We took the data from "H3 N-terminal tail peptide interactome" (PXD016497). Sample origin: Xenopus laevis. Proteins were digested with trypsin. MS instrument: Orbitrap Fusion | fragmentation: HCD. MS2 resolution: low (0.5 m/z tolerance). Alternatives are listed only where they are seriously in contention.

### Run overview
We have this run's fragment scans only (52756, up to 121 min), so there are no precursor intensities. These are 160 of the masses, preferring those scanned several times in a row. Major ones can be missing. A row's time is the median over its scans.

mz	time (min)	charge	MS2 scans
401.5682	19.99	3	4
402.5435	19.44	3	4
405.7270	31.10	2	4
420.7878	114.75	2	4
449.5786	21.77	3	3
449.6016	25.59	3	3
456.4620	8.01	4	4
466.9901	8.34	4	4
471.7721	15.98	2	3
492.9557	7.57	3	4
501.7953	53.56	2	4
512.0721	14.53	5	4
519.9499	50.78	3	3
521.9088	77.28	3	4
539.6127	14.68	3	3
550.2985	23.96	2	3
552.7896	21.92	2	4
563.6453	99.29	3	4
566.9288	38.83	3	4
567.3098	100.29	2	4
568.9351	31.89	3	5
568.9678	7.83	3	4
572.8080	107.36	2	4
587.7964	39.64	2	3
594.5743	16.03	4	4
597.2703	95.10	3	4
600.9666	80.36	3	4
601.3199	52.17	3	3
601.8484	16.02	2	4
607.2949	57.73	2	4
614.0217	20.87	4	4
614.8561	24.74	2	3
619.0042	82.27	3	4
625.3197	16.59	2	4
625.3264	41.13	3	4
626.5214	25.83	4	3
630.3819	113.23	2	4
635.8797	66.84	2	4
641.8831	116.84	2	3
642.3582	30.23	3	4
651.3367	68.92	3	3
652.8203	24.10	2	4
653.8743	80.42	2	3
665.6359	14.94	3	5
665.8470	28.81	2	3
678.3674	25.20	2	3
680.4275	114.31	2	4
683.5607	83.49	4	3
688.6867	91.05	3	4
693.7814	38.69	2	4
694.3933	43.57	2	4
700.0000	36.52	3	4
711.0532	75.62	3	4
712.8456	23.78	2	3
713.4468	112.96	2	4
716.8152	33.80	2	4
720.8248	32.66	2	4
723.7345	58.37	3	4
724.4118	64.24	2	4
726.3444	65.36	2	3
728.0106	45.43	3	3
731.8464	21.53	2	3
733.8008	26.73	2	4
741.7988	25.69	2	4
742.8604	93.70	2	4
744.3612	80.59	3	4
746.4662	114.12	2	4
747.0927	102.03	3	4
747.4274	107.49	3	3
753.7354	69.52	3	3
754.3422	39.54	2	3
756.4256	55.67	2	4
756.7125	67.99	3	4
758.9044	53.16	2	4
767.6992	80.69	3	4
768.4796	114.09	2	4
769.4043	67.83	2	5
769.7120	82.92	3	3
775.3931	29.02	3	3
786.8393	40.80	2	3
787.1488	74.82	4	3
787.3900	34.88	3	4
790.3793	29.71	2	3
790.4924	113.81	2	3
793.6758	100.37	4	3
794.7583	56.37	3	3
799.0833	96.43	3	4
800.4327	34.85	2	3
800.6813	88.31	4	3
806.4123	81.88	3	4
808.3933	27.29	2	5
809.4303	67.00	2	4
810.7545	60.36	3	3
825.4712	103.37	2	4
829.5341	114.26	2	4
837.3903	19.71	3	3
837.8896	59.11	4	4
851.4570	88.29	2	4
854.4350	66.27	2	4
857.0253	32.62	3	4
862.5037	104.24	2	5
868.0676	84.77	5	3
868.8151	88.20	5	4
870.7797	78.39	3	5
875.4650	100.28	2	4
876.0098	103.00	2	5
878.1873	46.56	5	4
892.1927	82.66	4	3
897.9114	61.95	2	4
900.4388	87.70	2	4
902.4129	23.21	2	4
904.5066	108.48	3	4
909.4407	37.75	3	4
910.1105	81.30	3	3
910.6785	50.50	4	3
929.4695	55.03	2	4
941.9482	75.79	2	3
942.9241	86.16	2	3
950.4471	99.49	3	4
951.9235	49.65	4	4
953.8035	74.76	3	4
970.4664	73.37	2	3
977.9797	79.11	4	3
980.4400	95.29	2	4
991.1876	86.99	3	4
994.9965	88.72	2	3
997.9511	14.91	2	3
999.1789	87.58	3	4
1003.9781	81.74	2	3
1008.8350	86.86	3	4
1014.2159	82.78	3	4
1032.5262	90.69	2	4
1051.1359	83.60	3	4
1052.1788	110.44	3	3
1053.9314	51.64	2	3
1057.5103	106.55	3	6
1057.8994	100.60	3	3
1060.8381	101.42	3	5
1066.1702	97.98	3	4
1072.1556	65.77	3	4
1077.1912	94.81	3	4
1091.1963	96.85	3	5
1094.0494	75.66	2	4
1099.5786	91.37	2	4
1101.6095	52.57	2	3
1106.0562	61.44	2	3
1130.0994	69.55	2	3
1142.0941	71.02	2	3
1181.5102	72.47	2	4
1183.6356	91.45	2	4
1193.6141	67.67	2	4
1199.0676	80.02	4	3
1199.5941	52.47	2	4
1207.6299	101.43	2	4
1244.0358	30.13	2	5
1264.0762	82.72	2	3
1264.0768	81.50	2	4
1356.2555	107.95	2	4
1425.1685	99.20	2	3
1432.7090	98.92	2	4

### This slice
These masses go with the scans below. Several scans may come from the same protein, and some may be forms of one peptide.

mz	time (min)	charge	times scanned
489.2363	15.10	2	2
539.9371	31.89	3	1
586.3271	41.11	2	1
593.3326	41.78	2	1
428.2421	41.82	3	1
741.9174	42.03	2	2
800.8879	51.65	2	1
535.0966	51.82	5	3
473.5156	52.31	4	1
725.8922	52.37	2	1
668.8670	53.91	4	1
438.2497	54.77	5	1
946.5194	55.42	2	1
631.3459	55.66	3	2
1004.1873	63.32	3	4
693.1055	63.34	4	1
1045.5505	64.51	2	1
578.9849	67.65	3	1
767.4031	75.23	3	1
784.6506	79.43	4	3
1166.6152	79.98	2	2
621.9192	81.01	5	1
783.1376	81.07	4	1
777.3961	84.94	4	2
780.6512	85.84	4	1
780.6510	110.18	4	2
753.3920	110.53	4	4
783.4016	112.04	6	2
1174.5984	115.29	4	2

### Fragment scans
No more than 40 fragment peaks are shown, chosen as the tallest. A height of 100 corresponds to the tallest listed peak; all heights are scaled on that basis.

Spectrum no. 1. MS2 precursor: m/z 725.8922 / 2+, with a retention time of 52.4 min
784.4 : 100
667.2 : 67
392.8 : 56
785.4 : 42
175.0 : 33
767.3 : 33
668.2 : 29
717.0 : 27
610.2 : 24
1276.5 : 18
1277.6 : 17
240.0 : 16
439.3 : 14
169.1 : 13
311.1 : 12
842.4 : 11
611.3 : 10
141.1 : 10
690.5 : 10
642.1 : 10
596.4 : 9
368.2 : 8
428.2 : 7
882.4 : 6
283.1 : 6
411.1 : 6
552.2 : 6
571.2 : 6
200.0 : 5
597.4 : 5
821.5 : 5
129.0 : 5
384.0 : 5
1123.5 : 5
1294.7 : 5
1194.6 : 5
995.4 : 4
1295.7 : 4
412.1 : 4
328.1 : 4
Peak annotations: 141.1 a2, 169.1 b2, 175.0 y1, 240.0 b3, 283.1 a4, 311.1 b4, 392.8 y6²⁺, 411.1 a5, 428.2 y3-H2O, 439.3 b5, 552.2 b6, 571.2 y9²⁺, 642.1 y11²⁺, 667.2 b7, 668.2 b7 iso1, 690.5 y12²⁺, 717.0 prec-H2O²⁺, 767.3 y6-NH3, 784.4 y6, 785.4 y6 iso1, 882.4 y7-NH3, 995.4 y8-NH3, 1123.5 y9-NH3, 1194.6 y10-NH3, 1276.5 b12, 1277.6 b12 iso1
Assignment: APAAQLDPQLRDR
Reliability: 99%
Protein: Pyruvate carboxylase (LOC108715122, A0A1L8GCZ4)

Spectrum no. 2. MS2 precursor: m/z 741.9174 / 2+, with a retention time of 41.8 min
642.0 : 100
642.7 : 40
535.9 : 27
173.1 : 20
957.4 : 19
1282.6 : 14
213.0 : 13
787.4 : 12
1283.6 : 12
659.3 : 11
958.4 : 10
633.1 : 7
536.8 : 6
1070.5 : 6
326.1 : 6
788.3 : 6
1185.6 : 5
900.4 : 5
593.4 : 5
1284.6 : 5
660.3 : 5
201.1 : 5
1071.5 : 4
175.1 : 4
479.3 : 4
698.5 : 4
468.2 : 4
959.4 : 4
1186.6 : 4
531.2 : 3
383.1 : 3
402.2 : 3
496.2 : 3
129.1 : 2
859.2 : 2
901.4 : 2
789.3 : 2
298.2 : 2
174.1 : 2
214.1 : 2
Peak annotations: 173.1 a2, 175.1 y1, 201.1 b2, 298.2 b3, 402.2 y3, 479.3 y8²⁺, 531.2 y4, 535.9 y9²⁺, 593.4 y10²⁺, 642.0 y11²⁺, 659.3 y5, 660.3 y5 iso1, 698.5 y12²⁺, 787.4 y6, 788.3 y6 iso1, 900.4 y7, 901.4 y7 iso1, 957.4 y8, 958.4 y8 iso1, 1070.5 y9, 1071.5 y9 iso1, 1185.6 y10, 1186.6 y10 iso1, 1282.6 y11, 1283.6 y11 iso1
Assignment: SLPDLGLKQENIR
Reliability: 99%
Protein: Pyruvate carboxylase (LOC108715122, A0A1L8GCZ4)

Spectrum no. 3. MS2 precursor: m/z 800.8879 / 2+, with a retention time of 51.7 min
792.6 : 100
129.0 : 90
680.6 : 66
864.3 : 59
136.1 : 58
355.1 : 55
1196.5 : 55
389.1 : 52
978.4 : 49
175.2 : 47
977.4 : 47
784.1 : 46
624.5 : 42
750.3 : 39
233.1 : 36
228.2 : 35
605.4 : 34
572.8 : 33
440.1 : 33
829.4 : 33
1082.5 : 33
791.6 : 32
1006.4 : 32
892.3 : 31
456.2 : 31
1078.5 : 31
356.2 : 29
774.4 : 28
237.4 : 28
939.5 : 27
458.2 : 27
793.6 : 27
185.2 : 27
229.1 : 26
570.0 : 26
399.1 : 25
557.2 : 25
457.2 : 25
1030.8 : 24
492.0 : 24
Peak annotations: 175.2 y1, 355.1 b3, 750.3 y7, 791.6 prec-H2O²⁺, 864.3 y8, 977.4 y9, 1082.5 b10
Assignment: [Gln->pyro-Glu]-QENIRINGCAIQCR
Reliability: 99%
Protein: Pyruvate carboxylase (LOC108715122, A0A1L8GCZ4)

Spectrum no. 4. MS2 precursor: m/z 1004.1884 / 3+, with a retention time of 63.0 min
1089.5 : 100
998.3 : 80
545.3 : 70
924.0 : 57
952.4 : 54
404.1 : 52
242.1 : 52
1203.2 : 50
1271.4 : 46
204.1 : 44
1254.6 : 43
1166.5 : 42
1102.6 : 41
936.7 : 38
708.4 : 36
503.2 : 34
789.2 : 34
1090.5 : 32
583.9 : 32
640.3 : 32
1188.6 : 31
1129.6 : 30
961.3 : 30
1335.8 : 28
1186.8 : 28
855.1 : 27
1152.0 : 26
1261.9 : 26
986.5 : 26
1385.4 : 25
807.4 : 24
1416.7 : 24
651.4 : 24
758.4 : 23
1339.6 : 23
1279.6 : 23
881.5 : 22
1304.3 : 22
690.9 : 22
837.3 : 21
Peak annotations: 204.1 y2, 242.1 b2, 404.1 y4, 503.2 y5, 545.3 y10²⁺, 583.9 b10²⁺, 640.3 y6, 651.4 y12²⁺, 690.9 b12²⁺, 708.4 b6, 758.4 y14²⁺, 807.4 b7, 855.1 b15²⁺, 881.5 y8, 924.0 y25³⁺, 936.7 b25³⁺, 952.4 y9, 961.3 b17²⁺, 998.3 prec-H2O³⁺, 1089.5 y10, 1090.5 y10 iso1, 1102.6 y20²⁺, 1129.6 b20²⁺, 1152.0 y21²⁺, 1166.5 b10, 1188.6 y11, 1254.6 b22²⁺, 1271.4 y23²⁺, 1279.6 b11, 1304.3 b23²⁺, 1335.8 y24²⁺, 1339.6 b24²⁺, 1385.4 y25²⁺, 1416.7 y13
Assignment: LQVEHTVTEEITDVDLVHAQIHVAEGK
Reliability: 99%
Protein: Pyruvate carboxylase (LOC108715122, A0A1L8GCZ4)

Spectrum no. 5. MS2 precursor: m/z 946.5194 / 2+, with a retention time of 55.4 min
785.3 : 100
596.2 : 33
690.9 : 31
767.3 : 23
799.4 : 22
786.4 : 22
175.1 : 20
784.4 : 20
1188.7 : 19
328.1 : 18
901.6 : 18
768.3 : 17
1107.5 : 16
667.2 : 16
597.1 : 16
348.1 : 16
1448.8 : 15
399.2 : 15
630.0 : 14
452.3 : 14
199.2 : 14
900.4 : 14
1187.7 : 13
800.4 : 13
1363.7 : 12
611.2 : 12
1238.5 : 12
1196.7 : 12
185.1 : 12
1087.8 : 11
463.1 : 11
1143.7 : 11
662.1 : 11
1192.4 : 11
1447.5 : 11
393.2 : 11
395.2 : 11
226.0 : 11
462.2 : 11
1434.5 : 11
Peak annotations: 175.1 y1, 199.2 b2, 328.1 b3, 690.9 y12²⁺, 767.3 y6-H2O, 785.3 y6, 786.4 y6 iso1, 900.4 y7, 1107.5 b11, 1187.7 b12-NH3, 1363.7 y12-NH3
Assignment: VVEIAPAAQLDPQ[Deamidated]LRDR
Reliability: 80%
Protein: Pyruvate carboxylase (LOC108715122, A0A1L8GCZ4), if the peptide is right

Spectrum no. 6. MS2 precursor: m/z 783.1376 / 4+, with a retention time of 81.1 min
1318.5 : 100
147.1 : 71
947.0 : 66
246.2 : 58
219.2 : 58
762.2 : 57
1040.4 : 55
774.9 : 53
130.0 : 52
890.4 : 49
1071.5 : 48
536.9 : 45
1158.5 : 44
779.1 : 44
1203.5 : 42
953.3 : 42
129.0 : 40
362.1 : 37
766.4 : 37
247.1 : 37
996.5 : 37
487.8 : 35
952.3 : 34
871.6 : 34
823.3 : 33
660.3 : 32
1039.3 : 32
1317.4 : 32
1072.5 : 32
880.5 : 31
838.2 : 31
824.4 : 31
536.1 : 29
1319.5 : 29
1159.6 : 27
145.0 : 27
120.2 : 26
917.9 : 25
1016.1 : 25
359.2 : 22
Peak annotations: no ion series assigned
Assignment: no confident match

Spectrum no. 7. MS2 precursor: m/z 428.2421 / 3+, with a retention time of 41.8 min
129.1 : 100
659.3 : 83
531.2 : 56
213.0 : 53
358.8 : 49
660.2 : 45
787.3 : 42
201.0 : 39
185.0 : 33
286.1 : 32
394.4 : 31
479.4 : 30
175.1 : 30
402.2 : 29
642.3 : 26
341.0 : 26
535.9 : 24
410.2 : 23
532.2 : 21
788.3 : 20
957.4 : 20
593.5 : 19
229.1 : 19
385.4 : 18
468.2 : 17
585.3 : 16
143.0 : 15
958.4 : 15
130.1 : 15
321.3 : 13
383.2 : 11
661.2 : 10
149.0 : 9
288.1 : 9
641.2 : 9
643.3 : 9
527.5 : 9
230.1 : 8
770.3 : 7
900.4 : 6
Compared with scan 2, this peptide measures about 200.12 Da lighter. The peaks in common include scan 2's y4, y5, y6, y7, y8, y8²⁺, y9²⁺ and y10²⁺.
Peak annotations: 175.1 y1, 185.0 a2, 213.0 b2, 288.1 y2, 321.3 y5-H2O²⁺, 383.2 b4, 394.4 y6²⁺, 402.2 y3, 479.4 y8²⁺, 531.2 y4, 532.2 y4 iso1, 535.9 y9²⁺, 593.5 y10²⁺, 642.3 y5-NH3, 643.3 y5-NH3 iso1, 659.3 y5, 660.2 y5 iso1, 770.3 y6-NH3, 787.3 y6, 788.3 y6 iso1, 900.4 y7, 957.4 y8, 958.4 y8 iso1
Assignment: PDLGLKQENIR
Reliability: 99%
Protein: Pyruvate carboxylase (LOC108715122, A0A1L8GCZ4)

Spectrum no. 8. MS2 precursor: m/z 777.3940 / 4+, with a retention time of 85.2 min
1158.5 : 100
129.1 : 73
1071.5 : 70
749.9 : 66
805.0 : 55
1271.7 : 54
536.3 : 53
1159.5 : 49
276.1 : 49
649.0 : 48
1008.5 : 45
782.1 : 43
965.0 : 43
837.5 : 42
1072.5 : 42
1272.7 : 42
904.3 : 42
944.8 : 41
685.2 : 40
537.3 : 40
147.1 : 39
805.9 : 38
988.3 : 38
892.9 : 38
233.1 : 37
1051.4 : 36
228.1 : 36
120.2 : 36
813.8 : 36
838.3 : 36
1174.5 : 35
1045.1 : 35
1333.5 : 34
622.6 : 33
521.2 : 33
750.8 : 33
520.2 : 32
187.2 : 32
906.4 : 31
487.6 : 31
Peak annotations: 120.2 immonium F, 129.1 y1-H2O, 147.1 y1, 228.1 y2-H2O, 536.3 y9²⁺, 749.9 y14²⁺, 805.0 b16²⁺, 813.8 y15²⁺, 837.5 y7, 988.3 y28³⁺, 1071.5 y9, 1072.5 y9 iso1, 1158.5 y10, 1271.7 y11, 1272.7 y11 iso1, 1333.5 b14
Assignment: SGEGMGIR[Deamidated]LDSASAFQGAVISPHYDSLLVK
Reliability: 25%
Protein: Pyruvate carboxylase (LOC108715122, A0A1L8GCZ4), if the peptide is right

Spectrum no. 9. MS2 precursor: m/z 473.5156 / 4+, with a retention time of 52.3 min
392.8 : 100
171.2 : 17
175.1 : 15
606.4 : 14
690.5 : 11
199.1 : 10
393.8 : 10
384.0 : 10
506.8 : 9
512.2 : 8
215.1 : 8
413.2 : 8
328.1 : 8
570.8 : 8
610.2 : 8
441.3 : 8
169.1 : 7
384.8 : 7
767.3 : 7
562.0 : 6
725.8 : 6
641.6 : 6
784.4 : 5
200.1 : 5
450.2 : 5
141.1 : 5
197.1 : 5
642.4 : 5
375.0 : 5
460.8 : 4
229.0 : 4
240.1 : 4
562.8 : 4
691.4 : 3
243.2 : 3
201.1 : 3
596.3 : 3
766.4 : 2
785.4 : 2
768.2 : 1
Against scan 1, the neutral mass is about 440.26 Da heavier. The peaks in common include scan 1's y1, y6, y6²⁺, y9²⁺ and y12²⁺.
Peak annotations: 171.2 a2, 175.1 y1, 199.1 b2, 328.1 b3, 392.8 y6²⁺, 441.3 b4, 450.2 y7²⁺, 506.8 y8²⁺, 512.2 b5, 570.8 y9²⁺, 606.4 y10²⁺, 690.5 y12²⁺, 725.8 y13²⁺, 766.4 y6-H2O, 784.4 y6, 785.4 y6 iso1
Assignment: VVEIAPAAQLDPQLRDR
Reliability: 99%
Protein: Pyruvate carboxylase (LOC108715122, A0A1L8GCZ4)

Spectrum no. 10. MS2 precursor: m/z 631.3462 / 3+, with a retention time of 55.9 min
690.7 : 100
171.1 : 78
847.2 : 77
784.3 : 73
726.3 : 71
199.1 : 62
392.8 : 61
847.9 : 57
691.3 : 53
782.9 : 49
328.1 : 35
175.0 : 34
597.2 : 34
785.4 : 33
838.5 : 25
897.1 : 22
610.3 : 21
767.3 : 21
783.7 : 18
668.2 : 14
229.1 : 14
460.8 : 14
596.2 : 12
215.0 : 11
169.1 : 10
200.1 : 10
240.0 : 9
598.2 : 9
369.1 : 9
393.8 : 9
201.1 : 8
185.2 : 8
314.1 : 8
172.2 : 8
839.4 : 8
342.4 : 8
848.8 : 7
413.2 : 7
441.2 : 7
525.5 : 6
Compared with scan 9, the neutral mass is about 0.98 Da heavier. Shared peaks include scan 9's b2, b3, b4, y1, y6, y6²⁺ and y12²⁺.
Peak annotations: 171.1 a2, 175.0 y1, 199.1 b2, 328.1 b3, 392.8 y6²⁺, 413.2 a4, 441.2 b4, 690.7 y12²⁺, 726.3 y13²⁺, 767.3 y6-NH3, 782.9 y14²⁺, 784.3 y6, 785.4 y6 iso1, 838.5 y15-H2O²⁺, 847.2 y15²⁺, 897.1 y16²⁺
Assignment: VVEIAPAAQ[Deamidated]LDPQLRDR
Reliability: 75%
Other candidates: VVEIAPAAQLDPQ[Deamidated]LRDR (prob. 5%)
Protein: Pyruvate carboxylase (LOC108715122, A0A1L8GCZ4), if the peptide is right

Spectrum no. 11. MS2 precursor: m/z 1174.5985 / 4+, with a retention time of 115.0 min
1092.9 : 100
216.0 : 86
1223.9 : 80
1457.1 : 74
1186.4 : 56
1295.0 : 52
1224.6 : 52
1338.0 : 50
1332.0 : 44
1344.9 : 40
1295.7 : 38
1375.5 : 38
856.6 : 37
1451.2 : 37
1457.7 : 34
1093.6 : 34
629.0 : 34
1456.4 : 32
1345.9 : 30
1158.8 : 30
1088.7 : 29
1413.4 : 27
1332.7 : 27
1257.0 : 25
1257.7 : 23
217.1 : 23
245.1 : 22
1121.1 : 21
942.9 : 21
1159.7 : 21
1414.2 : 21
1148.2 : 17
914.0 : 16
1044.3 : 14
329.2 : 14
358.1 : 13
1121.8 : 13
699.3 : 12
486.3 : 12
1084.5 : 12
Peak annotations: 216.0 b2, 329.2 b3, 629.0 y10²⁺, 856.6 y14²⁺, 914.0 y15²⁺, 942.9 y24³⁺, 1044.3 y17²⁺, 1148.2 y29³⁺, 1158.8 y19²⁺, 1186.4 y30³⁺, 1223.9 y31³⁺, 1295.0 y33³⁺, 1344.9 y23²⁺, 1375.5 y35³⁺, 1413.4 y24²⁺, 1456.4 y37³⁺
Assignment: TNIPFLQNVLNNNQFLHGTVDTQFIDENPDLFNLRPVQNR
Reliability: 90%
Protein: Pyruvate carboxylase (LOC108715122, A0A1L8GCZ4)

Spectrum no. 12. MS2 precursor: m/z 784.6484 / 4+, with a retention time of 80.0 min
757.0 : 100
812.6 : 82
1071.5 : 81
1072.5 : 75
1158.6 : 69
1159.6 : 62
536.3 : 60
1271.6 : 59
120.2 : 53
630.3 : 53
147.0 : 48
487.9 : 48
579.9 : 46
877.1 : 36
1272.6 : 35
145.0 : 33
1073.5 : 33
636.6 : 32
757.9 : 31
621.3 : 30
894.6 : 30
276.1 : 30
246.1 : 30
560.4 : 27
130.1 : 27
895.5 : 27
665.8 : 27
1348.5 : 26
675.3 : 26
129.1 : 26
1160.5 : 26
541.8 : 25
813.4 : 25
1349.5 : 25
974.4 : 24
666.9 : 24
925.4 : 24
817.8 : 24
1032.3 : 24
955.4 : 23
Peak annotations: no ion series assigned
Assignment: unidentified

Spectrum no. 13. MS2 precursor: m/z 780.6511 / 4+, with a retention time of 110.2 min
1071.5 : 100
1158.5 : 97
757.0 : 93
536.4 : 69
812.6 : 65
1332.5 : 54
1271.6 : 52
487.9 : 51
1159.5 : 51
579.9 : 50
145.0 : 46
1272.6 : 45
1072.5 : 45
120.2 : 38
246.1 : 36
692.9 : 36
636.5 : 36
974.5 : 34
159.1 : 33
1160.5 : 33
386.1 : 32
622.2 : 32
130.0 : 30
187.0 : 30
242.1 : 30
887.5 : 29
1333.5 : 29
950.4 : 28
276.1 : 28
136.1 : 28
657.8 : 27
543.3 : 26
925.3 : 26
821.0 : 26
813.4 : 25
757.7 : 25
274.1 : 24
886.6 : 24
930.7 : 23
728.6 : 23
Peak annotations: no ion series assigned
Assignment: no reliable match

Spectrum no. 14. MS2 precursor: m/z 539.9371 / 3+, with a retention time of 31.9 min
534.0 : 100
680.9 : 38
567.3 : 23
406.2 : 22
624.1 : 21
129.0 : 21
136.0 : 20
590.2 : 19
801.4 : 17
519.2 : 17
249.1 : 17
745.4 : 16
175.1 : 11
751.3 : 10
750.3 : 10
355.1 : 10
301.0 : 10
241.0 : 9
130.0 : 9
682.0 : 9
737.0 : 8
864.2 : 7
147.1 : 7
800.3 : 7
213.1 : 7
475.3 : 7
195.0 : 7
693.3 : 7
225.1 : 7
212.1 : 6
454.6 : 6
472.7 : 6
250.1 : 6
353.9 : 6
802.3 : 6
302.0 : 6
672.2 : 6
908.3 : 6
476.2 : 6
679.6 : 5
Against scan 3, this peptide measures about 17.03 Da heavier. Recurring here: that scan's y1, y7 and y8.
Peak annotations: 175.1 y1, 241.0 b2-NH3, 355.1 b3-NH3, 406.2 y3, 519.2 y4, 534.0 prec-H2O³⁺, 567.3 y10²⁺, 590.2 y5, 624.1 y11²⁺, 680.9 y12²⁺, 693.3 y6, 745.4 y13²⁺, 750.3 y7, 864.2 y8
Assignment: QENIRINGCAIQCR
Reliability: 99%
Protein: Pyruvate carboxylase (LOC108715122, A0A1L8GCZ4)

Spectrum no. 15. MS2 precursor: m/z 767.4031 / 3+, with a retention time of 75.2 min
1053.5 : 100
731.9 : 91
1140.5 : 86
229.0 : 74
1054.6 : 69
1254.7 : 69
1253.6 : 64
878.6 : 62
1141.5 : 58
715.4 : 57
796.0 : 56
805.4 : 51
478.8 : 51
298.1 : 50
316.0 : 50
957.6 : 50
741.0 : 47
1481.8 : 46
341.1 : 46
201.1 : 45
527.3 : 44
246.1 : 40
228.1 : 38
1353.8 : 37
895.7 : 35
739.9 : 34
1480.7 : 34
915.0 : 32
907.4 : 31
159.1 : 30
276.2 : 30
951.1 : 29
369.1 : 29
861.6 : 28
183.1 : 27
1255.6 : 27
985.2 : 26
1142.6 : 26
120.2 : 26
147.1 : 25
Peak annotations: 147.1 y1, 201.1 a2, 228.1 y2-H2O, 229.0 b2, 246.1 y2, 298.1 b3-H2O, 316.0 b3, 341.1 y3-H2O, 369.1 b4-H2O, 478.8 y8²⁺, 527.3 y9²⁺ or b6-H2O, 741.0 y14²⁺, 805.4 y15²⁺, 878.6 y16²⁺, 915.0 b18²⁺, 957.6 y18²⁺, 1053.5 y9, 1054.6 y9 iso1, 1140.5 y10, 1141.5 y10 iso1, 1253.6 y11, 1480.7 y14, 1481.8 b15
Assignment: LDSASAFQGAVISPHYD[Dehydrated]SLLVK
Reliability: 45%
Other candidates: LDSASAFQGAVISPHYDS[Dehydrated]LLVK (prob. 35%)
Protein: Pyruvate carboxylase (LOC108715122, A0A1L8GCZ4)

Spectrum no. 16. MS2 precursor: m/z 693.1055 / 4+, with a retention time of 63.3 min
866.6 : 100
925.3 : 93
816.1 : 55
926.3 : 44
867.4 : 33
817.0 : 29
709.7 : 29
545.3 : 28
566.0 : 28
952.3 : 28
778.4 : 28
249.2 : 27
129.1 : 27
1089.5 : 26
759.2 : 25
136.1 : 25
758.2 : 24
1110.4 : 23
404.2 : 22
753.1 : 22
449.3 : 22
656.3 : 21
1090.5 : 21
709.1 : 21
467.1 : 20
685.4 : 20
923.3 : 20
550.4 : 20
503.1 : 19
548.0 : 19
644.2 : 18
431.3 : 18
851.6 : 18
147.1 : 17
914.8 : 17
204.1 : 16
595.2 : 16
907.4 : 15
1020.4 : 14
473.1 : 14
Against scan 4, the neutral mass is about 241.15 Da lighter. The peaks in common include that scan's y2, y4, y5, y9, y10, y10²⁺ and y14²⁺. Moved by the same mass: scan 4's b6 to 467.1 (b4 here), b10 to 925.3 (b8 here).
Peak annotations: 129.1 y1-H2O, 147.1 y1, 204.1 y2, 404.2 y4, 449.3 b4-H2O, 467.1 b4, 473.1 y13³⁺, 503.1 y5, 545.3 y10²⁺, 709.1 y13²⁺, 758.2 y14²⁺, 778.4 b7-H2O, 816.1 y15²⁺, 866.6 y16²⁺, 907.4 b8-H2O, 923.3 y17²⁺, 925.3 b8, 926.3 b8 iso1, 952.3 y9, 1020.4 b9-H2O, 1089.5 y10, 1090.5 y10 iso1
Assignment: VEHTVTEEITDVDLVHAQIHVAEGK
Reliability: 99%
Protein: Pyruvate carboxylase (LOC108715122, A0A1L8GCZ4)

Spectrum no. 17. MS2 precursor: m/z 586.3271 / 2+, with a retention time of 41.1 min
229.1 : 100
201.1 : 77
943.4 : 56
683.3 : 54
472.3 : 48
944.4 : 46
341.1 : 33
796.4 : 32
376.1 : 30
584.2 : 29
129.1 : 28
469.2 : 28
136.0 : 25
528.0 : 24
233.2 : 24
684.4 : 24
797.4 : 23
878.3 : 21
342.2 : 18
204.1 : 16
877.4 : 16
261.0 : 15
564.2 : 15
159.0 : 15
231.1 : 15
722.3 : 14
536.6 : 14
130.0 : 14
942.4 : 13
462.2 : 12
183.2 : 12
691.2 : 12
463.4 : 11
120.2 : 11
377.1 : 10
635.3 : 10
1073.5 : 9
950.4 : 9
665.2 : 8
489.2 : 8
Peak annotations: 120.2 immonium F, 201.1 a2, 204.1 y2, 229.1 b2, 341.1 y3, 376.1 b3, 377.1 b3 iso1, 469.2 y4, 472.3 y8²⁺, 489.2 b4, 584.2 y5, 665.2 y6-H2O, 683.3 y6, 684.4 y6 iso1, 796.4 y7, 943.4 y8, 950.4 b8-H2O
Assignment: VEFLVDKHGK
Reliability: 99%
Protein: Pyruvate carboxylase (LOC108715122, A0A1L8GCZ4)

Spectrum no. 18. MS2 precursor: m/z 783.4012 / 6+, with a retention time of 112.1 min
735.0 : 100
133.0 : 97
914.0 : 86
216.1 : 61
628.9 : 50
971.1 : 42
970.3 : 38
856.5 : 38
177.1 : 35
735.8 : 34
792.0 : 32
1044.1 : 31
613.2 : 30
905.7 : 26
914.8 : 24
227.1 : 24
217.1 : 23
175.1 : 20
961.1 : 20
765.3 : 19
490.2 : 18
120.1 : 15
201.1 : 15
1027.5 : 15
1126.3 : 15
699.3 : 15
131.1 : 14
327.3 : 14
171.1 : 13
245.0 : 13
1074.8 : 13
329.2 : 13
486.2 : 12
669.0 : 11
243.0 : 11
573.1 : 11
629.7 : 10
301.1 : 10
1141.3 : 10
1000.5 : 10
The same neutral mass as scan 11, in a different charge state, but 3 min earlier. The peaks in common include that scan's b2, b3, y10²⁺, y14²⁺, y15²⁺ and y17²⁺.
Peak annotations: 120.1 immonium F, 175.1 y1, 216.1 b2, 301.1 a3, 329.2 b3, 573.1 b5, 613.2 y5, 628.9 y10²⁺, 735.0 y12²⁺, 792.0 y13²⁺, 856.5 y14²⁺, 914.0 y15²⁺, 1027.5 b9, 1044.1 y17²⁺
Assignment: TNIPFLQNVLNNNQFLHGTVDTQFIDENPDLFNLRPVQNR
Reliability: 90%
Protein: Pyruvate carboxylase (LOC108715122, A0A1L8GCZ4)

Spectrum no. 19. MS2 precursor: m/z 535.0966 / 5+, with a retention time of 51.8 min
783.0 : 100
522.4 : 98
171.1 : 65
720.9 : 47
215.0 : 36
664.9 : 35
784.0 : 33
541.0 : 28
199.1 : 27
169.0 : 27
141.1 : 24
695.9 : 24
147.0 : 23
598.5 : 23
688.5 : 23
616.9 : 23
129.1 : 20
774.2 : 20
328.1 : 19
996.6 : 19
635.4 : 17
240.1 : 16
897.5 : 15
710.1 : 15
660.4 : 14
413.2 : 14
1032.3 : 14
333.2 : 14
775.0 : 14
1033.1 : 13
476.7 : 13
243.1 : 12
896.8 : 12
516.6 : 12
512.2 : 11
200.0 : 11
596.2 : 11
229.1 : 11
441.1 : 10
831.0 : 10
Against scan 9, the neutral mass is about 780.41 Da heavier. Shared peaks include that scan's b2, b3, b4 and b5. Moved by the same mass, divided by the ion's charge: that scan's y6²⁺ to 783.0 (y13²⁺ here), y8²⁺ to 896.8 (y15²⁺ here), y10²⁺ to 996.6 (y17²⁺ here).
Peak annotations: 129.1 y1-H2O, 147.0 y1, 171.1 a2, 199.1 b2, 229.1 y2-NH3, 328.1 b3, 333.2 y3, 413.2 a4, 441.1 b4, 512.2 b5, 522.4 y13³⁺, 598.5 y15³⁺, 664.9 y17³⁺, 688.5 y18³⁺, 720.9 y19³⁺, 783.0 y13²⁺, 896.8 y15²⁺, 996.6 y17²⁺, 1032.3 y18²⁺
Assignment: VVEIAPAAQLDPQLRDRLTHDSVK
Reliability: 99%
Protein: Pyruvate carboxylase (LOC108715122, A0A1L8GCZ4)

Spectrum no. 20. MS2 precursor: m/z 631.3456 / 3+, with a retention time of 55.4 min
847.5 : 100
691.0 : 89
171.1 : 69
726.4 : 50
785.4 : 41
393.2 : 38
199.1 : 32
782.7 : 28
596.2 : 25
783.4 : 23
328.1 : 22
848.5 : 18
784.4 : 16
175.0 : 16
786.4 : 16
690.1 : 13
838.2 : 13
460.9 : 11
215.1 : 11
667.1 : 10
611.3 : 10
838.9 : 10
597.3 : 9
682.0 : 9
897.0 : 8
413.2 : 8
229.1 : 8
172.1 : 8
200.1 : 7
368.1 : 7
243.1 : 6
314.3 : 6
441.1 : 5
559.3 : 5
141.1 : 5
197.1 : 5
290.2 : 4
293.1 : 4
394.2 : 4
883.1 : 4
Against scan 9, this peptide measures about 0.98 Da heavier. Shared peaks include scan 9's b2, b3, b4, y1 and y6²⁺.
Peak annotations: 171.1 a2, 175.0 y1, 199.1 b2, 290.2 y2, 328.1 b3, 393.2 y6²⁺, 413.2 a4, 441.1 b4, 460.9 y12³⁺, 559.3 y4, 667.1 b13²⁺, 682.0 y12-H2O²⁺, 691.0 y12²⁺, 726.4 y13²⁺, 782.7 y14²⁺, 785.4 y6, 786.4 y6 iso1, 838.9 y15-NH3²⁺ or y15-H2O²⁺, 847.5 y15²⁺, 897.0 y16²⁺
Assignment: VVEIAPAAQLDPQ[Deamidated]LRDR
Reliability: 85%
Other candidates: VVEIAPAAQ[Deamidated]LDPQLRDR (prob. 10%)
Protein: Pyruvate carboxylase (LOC108715122, A0A1L8GCZ4)

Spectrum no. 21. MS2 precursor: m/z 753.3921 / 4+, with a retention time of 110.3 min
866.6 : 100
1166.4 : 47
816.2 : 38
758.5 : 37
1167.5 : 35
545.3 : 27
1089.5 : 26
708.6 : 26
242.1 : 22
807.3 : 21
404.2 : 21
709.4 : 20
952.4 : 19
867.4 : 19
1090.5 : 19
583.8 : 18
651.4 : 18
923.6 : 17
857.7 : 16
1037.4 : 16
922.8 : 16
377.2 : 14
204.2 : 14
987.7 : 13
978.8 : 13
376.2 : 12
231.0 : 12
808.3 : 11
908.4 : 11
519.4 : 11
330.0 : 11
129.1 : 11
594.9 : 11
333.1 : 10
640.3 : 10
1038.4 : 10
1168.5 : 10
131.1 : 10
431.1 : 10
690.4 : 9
The same neutral mass as scan 4, in a different charge state, but 47 min later. Recurring here: that scan's y2, y4, y6, y9, y10, y10²⁺, y12²⁺ and y14²⁺.
Peak annotations: 204.2 y2, 242.1 b2, 333.1 y3, 377.2 y7²⁺, 404.2 y4, 519.4 b9²⁺, 545.3 y10²⁺, 583.8 b10²⁺, 594.9 y11²⁺, 640.3 y6, 651.4 y12²⁺, 690.4 b6-H2O, 758.5 y14²⁺, 807.3 b7, 808.3 b7 iso1, 816.2 y15²⁺, 866.6 y16²⁺, 908.4 b8, 922.8 y17²⁺, 952.4 y9, 987.7 y18²⁺, 1037.4 b9, 1038.4 b9 iso1, 1089.5 y10, 1090.5 y10 iso1, 1166.4 b10, 1167.5 b10 iso1
Assignment: LQVEHTVTEEITDVDLVHAQIHVAEGK
Reliability: 99%
Protein: Pyruvate carboxylase (LOC108715122, A0A1L8GCZ4)

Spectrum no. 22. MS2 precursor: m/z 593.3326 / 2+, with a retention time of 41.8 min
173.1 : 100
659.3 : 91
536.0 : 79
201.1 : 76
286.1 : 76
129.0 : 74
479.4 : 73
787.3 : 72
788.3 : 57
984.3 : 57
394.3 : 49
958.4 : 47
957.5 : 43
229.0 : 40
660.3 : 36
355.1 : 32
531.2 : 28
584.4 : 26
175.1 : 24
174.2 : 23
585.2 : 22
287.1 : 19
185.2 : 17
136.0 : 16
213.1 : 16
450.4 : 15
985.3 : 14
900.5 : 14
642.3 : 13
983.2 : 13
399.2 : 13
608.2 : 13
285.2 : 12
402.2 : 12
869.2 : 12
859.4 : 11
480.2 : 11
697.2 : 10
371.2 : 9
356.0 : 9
Against scan 7, the neutral mass is about 97.05 Da lighter. The peaks in common include that scan's y4, y5, y6, y6²⁺, y7, y8, y8²⁺ and y9²⁺. Shifted by that mass: scan 7's b4 to 286.1 (b3 here).
Peak annotations: 175.1 y1, 201.1 a2, 229.0 b2, 286.1 b3, 371.2 a4, 394.3 y6²⁺, 399.2 b4, 402.2 y3, 479.4 y8²⁺, 531.2 y4, 536.0 y9²⁺, 584.4 prec-H2O²⁺, 642.3 y5-NH3, 659.3 y5, 660.3 y5 iso1, 787.3 y6, 900.5 y7, 957.5 y8
Assignment: DLGLKQENIR
Reliability: 99%
Protein: Pyruvate carboxylase (LOC108715122, A0A1L8GCZ4)

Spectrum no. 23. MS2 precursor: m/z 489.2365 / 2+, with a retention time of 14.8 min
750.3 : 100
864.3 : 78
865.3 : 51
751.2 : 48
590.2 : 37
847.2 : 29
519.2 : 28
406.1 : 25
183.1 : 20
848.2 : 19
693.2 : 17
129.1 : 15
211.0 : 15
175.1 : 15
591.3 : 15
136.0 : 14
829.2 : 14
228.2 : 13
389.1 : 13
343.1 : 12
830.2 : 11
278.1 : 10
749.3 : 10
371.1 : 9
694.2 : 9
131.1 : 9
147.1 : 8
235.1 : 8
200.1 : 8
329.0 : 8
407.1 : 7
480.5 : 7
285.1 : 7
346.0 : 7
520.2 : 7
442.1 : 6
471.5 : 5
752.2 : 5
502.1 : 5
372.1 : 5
Compared with scan 14, the neutral mass is about 640.33 Da lighter. Recurring here: that scan's y1, y3, y4, y5, y6, y7 and y8.
Peak annotations: 175.1 y1, 200.1 a2, 211.0 b2-NH3, 228.2 b2, 278.1 y2, 285.1 b3, 371.1 b4-NH3, 389.1 y3-NH3, 406.1 y3, 407.1 y3 iso1, 442.1 b5-NH3, 502.1 y4-NH3, 519.2 y4, 520.2 y4 iso1, 590.2 y5, 591.3 y5 iso1, 693.2 y6, 694.2 y6 iso1, 750.3 y7, 751.2 y7 iso1, 847.2 y8-NH3, 848.2 y8-NH3 iso1, 864.3 y8, 865.3 y8 iso1
Assignment: INGCAIQCR
Reliability: 99%
Protein: Pyruvate carboxylase (LOC108715122, A0A1L8GCZ4)

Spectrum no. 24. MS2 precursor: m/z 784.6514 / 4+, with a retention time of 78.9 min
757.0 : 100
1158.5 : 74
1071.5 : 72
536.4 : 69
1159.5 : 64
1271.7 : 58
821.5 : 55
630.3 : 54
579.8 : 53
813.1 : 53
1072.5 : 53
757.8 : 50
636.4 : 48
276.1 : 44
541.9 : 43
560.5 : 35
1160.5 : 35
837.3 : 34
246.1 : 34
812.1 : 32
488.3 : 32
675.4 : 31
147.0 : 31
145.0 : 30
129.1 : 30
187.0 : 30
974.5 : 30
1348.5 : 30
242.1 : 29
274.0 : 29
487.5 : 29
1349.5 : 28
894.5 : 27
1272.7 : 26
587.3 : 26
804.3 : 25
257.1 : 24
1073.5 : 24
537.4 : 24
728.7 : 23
Peak annotations: no ion series assigned
Assignment: no reliable match

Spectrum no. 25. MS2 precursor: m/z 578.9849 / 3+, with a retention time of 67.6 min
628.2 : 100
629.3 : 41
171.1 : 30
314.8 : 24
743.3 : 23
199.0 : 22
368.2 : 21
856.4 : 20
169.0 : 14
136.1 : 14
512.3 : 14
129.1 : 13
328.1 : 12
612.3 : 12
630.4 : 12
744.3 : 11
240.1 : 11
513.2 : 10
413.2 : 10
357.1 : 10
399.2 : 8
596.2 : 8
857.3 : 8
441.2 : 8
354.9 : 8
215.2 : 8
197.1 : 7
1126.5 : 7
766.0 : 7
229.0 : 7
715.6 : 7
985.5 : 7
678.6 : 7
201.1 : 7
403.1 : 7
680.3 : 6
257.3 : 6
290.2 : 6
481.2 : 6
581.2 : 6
Relative to scan 9, the neutral mass is about 156.10 Da lighter. The peaks in common include that scan's b2, b3, b4 and b5. Moved by the same mass, divided by the ion's charge: that scan's y6 to 628.2 (y5 here), y6²⁺ to 314.8 (y5²⁺ here), y12²⁺ to 612.3 (y11²⁺ here).
Peak annotations: 171.1 a2, 199.0 b2, 290.2 y2, 314.8 y5²⁺, 328.1 b3, 403.1 y3, 413.2 a4, 441.2 b4, 512.3 b5, 581.2 a6, 612.3 y11²⁺, 628.2 y5, 629.3 y5 iso1, 680.3 b7, 743.3 y6, 744.3 y6 iso1, 856.4 y7, 857.3 y7 iso1, 1126.5 y10
Assignment: VVEIAPAAQLDPQLRD
Reliability: 99%
Protein: Pyruvate carboxylase (LOC108715122, A0A1L8GCZ4)

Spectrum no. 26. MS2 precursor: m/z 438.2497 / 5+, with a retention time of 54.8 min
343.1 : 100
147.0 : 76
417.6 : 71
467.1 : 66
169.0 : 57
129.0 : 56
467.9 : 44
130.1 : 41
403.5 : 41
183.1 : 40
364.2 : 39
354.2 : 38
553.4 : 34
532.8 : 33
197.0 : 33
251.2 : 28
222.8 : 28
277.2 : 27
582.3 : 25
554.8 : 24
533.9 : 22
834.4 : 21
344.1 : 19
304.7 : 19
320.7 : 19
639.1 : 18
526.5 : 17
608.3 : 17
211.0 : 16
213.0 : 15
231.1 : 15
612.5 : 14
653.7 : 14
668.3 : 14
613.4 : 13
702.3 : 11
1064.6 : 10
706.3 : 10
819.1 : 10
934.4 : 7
Peak annotations: 129.0 y1-H2O, 147.0 y1, 183.1 b3²⁺, 277.2 y5²⁺, 320.7 b5²⁺, 343.1 y3, 364.2 b3, 417.6 b7²⁺, 467.1 b8²⁺, 532.8 b9²⁺, 553.4 y5, 582.3 b10²⁺, 608.3 y17³⁺, 639.1 b11²⁺, 834.4 b7, 1064.6 b9
Assignment: LLHYLGHVMVNGPTTPIPVK via the M+1 peak
Reliability: 99%
Protein: Pyruvate carboxylase (LOC108715122, A0A1L8GCZ4)

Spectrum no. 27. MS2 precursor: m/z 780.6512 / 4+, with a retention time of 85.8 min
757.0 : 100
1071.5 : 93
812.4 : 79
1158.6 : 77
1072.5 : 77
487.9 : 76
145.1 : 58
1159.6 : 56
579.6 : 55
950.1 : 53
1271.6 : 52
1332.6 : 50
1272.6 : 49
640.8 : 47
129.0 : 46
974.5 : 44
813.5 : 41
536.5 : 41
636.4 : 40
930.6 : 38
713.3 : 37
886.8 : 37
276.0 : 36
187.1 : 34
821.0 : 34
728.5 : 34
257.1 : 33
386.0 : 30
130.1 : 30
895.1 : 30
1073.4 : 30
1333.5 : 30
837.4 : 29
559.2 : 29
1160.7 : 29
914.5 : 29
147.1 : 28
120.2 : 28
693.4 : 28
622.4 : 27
Peak annotations: no ion series assigned
Assignment: none found

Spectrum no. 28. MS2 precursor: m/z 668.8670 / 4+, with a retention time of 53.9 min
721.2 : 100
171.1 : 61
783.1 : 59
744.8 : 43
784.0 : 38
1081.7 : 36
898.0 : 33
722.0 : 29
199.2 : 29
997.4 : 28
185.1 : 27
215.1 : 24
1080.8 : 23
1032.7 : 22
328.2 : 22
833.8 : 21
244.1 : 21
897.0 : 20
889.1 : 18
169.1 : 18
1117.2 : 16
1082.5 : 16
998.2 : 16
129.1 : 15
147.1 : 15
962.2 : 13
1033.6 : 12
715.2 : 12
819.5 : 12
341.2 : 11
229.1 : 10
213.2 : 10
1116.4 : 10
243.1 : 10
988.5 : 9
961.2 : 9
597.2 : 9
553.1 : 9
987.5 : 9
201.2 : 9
Peak annotations: 129.1 y1-H2O, 147.1 y1, 171.1 a2, 199.2 b2, 328.2 b3, 721.2 y19³⁺, 744.8 y20³⁺, 783.1 y13²⁺, 897.0 y15²⁺, 961.2 y16²⁺, 1080.8 y19²⁺, 1116.4 y20²⁺
Assignment: VVEIAPAAQLDPQLRDRLTHDSVK via the M+1 peak
Reliability: 45%
Other candidates: VVEIAPAAQ[Deamidated]LDPQLRDRLTHDSVK (prob. 35%)
Protein: Pyruvate carboxylase (LOC108715122, A0A1L8GCZ4), if the peptide is right

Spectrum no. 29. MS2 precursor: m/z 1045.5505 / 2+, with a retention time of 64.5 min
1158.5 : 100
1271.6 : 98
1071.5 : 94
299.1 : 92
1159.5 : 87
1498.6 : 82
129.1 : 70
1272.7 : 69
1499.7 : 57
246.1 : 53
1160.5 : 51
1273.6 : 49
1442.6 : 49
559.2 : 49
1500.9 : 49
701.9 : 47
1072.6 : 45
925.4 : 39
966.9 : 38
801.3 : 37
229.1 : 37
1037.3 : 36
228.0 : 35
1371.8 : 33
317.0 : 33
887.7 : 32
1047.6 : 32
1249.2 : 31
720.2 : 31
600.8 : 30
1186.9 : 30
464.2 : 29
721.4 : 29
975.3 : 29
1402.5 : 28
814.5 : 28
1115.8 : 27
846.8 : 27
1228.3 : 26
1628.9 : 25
Peak annotations: 129.1 y1-H2O, 228.0 b3-H2O or y2-H2O, 229.1 y2-NH3, 246.1 y2, 299.1 b4-H2O, 317.0 b4, 464.2 b5, 559.2 y5, 720.2 b8, 801.3 b9-H2O, 887.7 y16²⁺, 966.9 y18²⁺, 1037.3 prec-NH3²⁺, 1071.5 y9, 1072.6 y9 iso1, 1158.5 y10, 1159.5 y10 iso1, 1271.6 y11, 1272.7 y11 iso1, 1498.6 y14, 1499.7 y14 iso1
Assignment: SASAFQGAVISPHYDSLLVK
Reliability: 99%
Protein: Pyruvate carboxylase (LOC108715122, A0A1L8GCZ4)

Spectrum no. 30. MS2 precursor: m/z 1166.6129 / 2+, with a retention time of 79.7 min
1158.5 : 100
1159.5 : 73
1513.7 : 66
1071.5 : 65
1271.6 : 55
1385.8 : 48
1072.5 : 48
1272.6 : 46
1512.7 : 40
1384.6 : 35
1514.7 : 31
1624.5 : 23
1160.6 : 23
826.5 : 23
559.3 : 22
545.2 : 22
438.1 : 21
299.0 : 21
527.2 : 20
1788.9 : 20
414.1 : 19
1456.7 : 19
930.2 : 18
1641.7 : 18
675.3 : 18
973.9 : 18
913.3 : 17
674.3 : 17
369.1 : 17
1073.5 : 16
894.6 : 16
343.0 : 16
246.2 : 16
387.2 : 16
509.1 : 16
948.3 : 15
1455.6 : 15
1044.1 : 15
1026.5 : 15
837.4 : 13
Peak annotations: no ion series assigned
Assignment: no peptide assigned

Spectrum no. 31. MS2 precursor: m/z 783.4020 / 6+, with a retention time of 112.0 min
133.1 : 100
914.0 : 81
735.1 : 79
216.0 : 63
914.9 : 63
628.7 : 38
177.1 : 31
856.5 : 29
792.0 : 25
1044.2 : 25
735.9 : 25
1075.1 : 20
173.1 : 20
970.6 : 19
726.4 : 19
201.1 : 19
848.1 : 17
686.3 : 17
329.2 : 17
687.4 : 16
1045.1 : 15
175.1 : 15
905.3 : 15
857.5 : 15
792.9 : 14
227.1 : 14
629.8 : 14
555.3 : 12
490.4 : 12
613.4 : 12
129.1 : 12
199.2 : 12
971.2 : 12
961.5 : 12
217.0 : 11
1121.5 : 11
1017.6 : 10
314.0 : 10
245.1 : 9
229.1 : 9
Same neutral mass as scan 11, at another charge, but 3 min earlier. Shared peaks include scan 11's b2, b3, y10²⁺, y14²⁺, y15²⁺ and y17²⁺.
Peak annotations: 175.1 y1, 216.0 b2, 329.2 b3, 555.3 b5-H2O, 613.4 y5, 628.7 y10²⁺, 686.3 b6, 735.1 y12²⁺, 792.0 y13²⁺, 856.5 y14²⁺, 914.0 y15²⁺, 970.6 y16²⁺, 1044.2 y17²⁺
Assignment: TNIPFLQNVLNNNQFLHGTVDTQFIDENPDLFNLRPVQNR
Reliability: 90%
Protein: Pyruvate carboxylase (LOC108715122, A0A1L8GCZ4)

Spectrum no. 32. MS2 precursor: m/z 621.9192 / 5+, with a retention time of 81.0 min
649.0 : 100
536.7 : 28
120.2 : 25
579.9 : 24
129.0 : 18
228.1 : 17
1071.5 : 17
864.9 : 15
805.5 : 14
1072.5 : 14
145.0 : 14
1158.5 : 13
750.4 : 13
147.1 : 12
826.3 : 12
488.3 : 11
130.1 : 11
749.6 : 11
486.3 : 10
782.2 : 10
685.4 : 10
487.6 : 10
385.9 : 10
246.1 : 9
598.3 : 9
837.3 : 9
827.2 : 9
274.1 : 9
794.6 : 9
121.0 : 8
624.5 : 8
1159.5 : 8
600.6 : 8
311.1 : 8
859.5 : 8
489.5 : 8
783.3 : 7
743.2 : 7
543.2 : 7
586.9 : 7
Against scan 29, the neutral mass is about 1015.47 Da heavier. Shared peaks include that scan's y2, y9 and y10.
Peak annotations: 129.0 y1-H2O, 145.0 b2, 147.1 y1, 228.1 y2-H2O, 246.1 y2, 274.1 b3, 487.6 y8²⁺, 579.9 y10²⁺, 837.3 y7, 859.5 b18-H2O²⁺, 1071.5 y9, 1072.5 y9 iso1, 1158.5 y10
Assignment: SGEGMGIRLDSASAFQGAVISPHYDSLLVK
Reliability: 90%
Protein: Pyruvate carboxylase (LOC108715122, A0A1L8GCZ4)

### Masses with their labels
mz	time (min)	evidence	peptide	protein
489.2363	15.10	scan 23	INGCAIQCR	Pyruvate carboxylase (A0A1L8GCZ4)
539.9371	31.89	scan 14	QENIRINGCAIQCR	Pyruvate carboxylase (A0A1L8GCZ4)
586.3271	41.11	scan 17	VEFLVDKHGK	Pyruvate carboxylase (A0A1L8GCZ4)
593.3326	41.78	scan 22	DLGLKQENIR	Pyruvate carboxylase (A0A1L8GCZ4)
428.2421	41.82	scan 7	PDLGLKQENIR	Pyruvate carboxylase (A0A1L8GCZ4)
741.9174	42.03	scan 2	SLPDLGLKQENIR	Pyruvate carboxylase (A0A1L8GCZ4)
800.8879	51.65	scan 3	[Gln->pyro-Glu]-QENIRINGCAIQCR	Pyruvate carboxylase (A0A1L8GCZ4)
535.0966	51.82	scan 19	VVEIAPAAQLDPQLRDRLTHDSVK	Pyruvate carboxylase (A0A1L8GCZ4)
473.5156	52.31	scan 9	VVEIAPAAQLDPQLRDR	Pyruvate carboxylase (A0A1L8GCZ4)
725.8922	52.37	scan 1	APAAQLDPQLRDR	Pyruvate carboxylase (A0A1L8GCZ4)
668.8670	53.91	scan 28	VVEIAPAAQLDPQLRDRLTHDSVK via the M+1 peak (only a guess)	Pyruvate carboxylase (A0A1L8GCZ4), if the peptide is right
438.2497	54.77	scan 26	LLHYLGHVMVNGPTTPIPVK via the M+1 peak	Pyruvate carboxylase (A0A1L8GCZ4)
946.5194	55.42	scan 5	VVEIAPAAQLDPQ[Deamidated]LRDR (uncertain)	Pyruvate carboxylase (A0A1L8GCZ4), if the peptide is right
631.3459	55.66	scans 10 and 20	VVEIAPAAQLDPQ[Deamidated]LRDR (site uncertain)	Pyruvate carboxylase (A0A1L8GCZ4)
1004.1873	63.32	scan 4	LQVEHTVTEEITDVDLVHAQIHVAEGK	Pyruvate carboxylase (A0A1L8GCZ4)
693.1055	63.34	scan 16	VEHTVTEEITDVDLVHAQIHVAEGK	Pyruvate carboxylase (A0A1L8GCZ4)
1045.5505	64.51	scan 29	SASAFQGAVISPHYDSLLVK	Pyruvate carboxylase (A0A1L8GCZ4)
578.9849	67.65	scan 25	VVEIAPAAQLDPQLRD	Pyruvate carboxylase (A0A1L8GCZ4)
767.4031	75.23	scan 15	LDSASAFQGAVISPHYD[Dehydrated]SLLVK (site uncertain)	Pyruvate carboxylase (A0A1L8GCZ4)
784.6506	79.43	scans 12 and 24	unlabelled	-
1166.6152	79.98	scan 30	unlabelled	-
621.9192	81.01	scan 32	SGEGMGIRLDSASAFQGAVISPHYDSLLVK	Pyruvate carboxylase (A0A1L8GCZ4)
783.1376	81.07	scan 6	unlabelled	-
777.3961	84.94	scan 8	SGEGMGIR[Deamidated]LDSASAFQGAVISPHYDSLLVK (only a guess)	Pyruvate carboxylase (A0A1L8GCZ4), if the peptide is right
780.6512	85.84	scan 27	unlabelled	-
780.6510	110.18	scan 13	unlabelled	-
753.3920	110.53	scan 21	LQVEHTVTEEITDVDLVHAQIHVAEGK	Pyruvate carboxylase (A0A1L8GCZ4)
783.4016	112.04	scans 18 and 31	TNIPFLQNVLNNNQFLHGTVDTQFIDENPDLFNLRPVQNR	Pyruvate carboxylase (A0A1L8GCZ4)
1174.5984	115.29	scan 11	TNIPFLQNVLNNNQFLHGTVDTQFIDENPDLFNLRPVQNR	Pyruvate carboxylase (A0A1L8GCZ4)

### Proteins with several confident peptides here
- Scans 1, 2, 3, 4, 7, 9, 11, 14, 15, 16, 17, 18, 19, 20, 21, 22, 23, 25, 26, 29, 31 and 32: 17 peptides of Pyruvate carboxylase (LOC108715122, A0A1L8GCZ4). These scans cover residues 274-297, 310-319, 329-377, 399-428, 457-496 and 500-519 of its 1177 residues. Scans 5, 8, 10 and 28 may belong here too.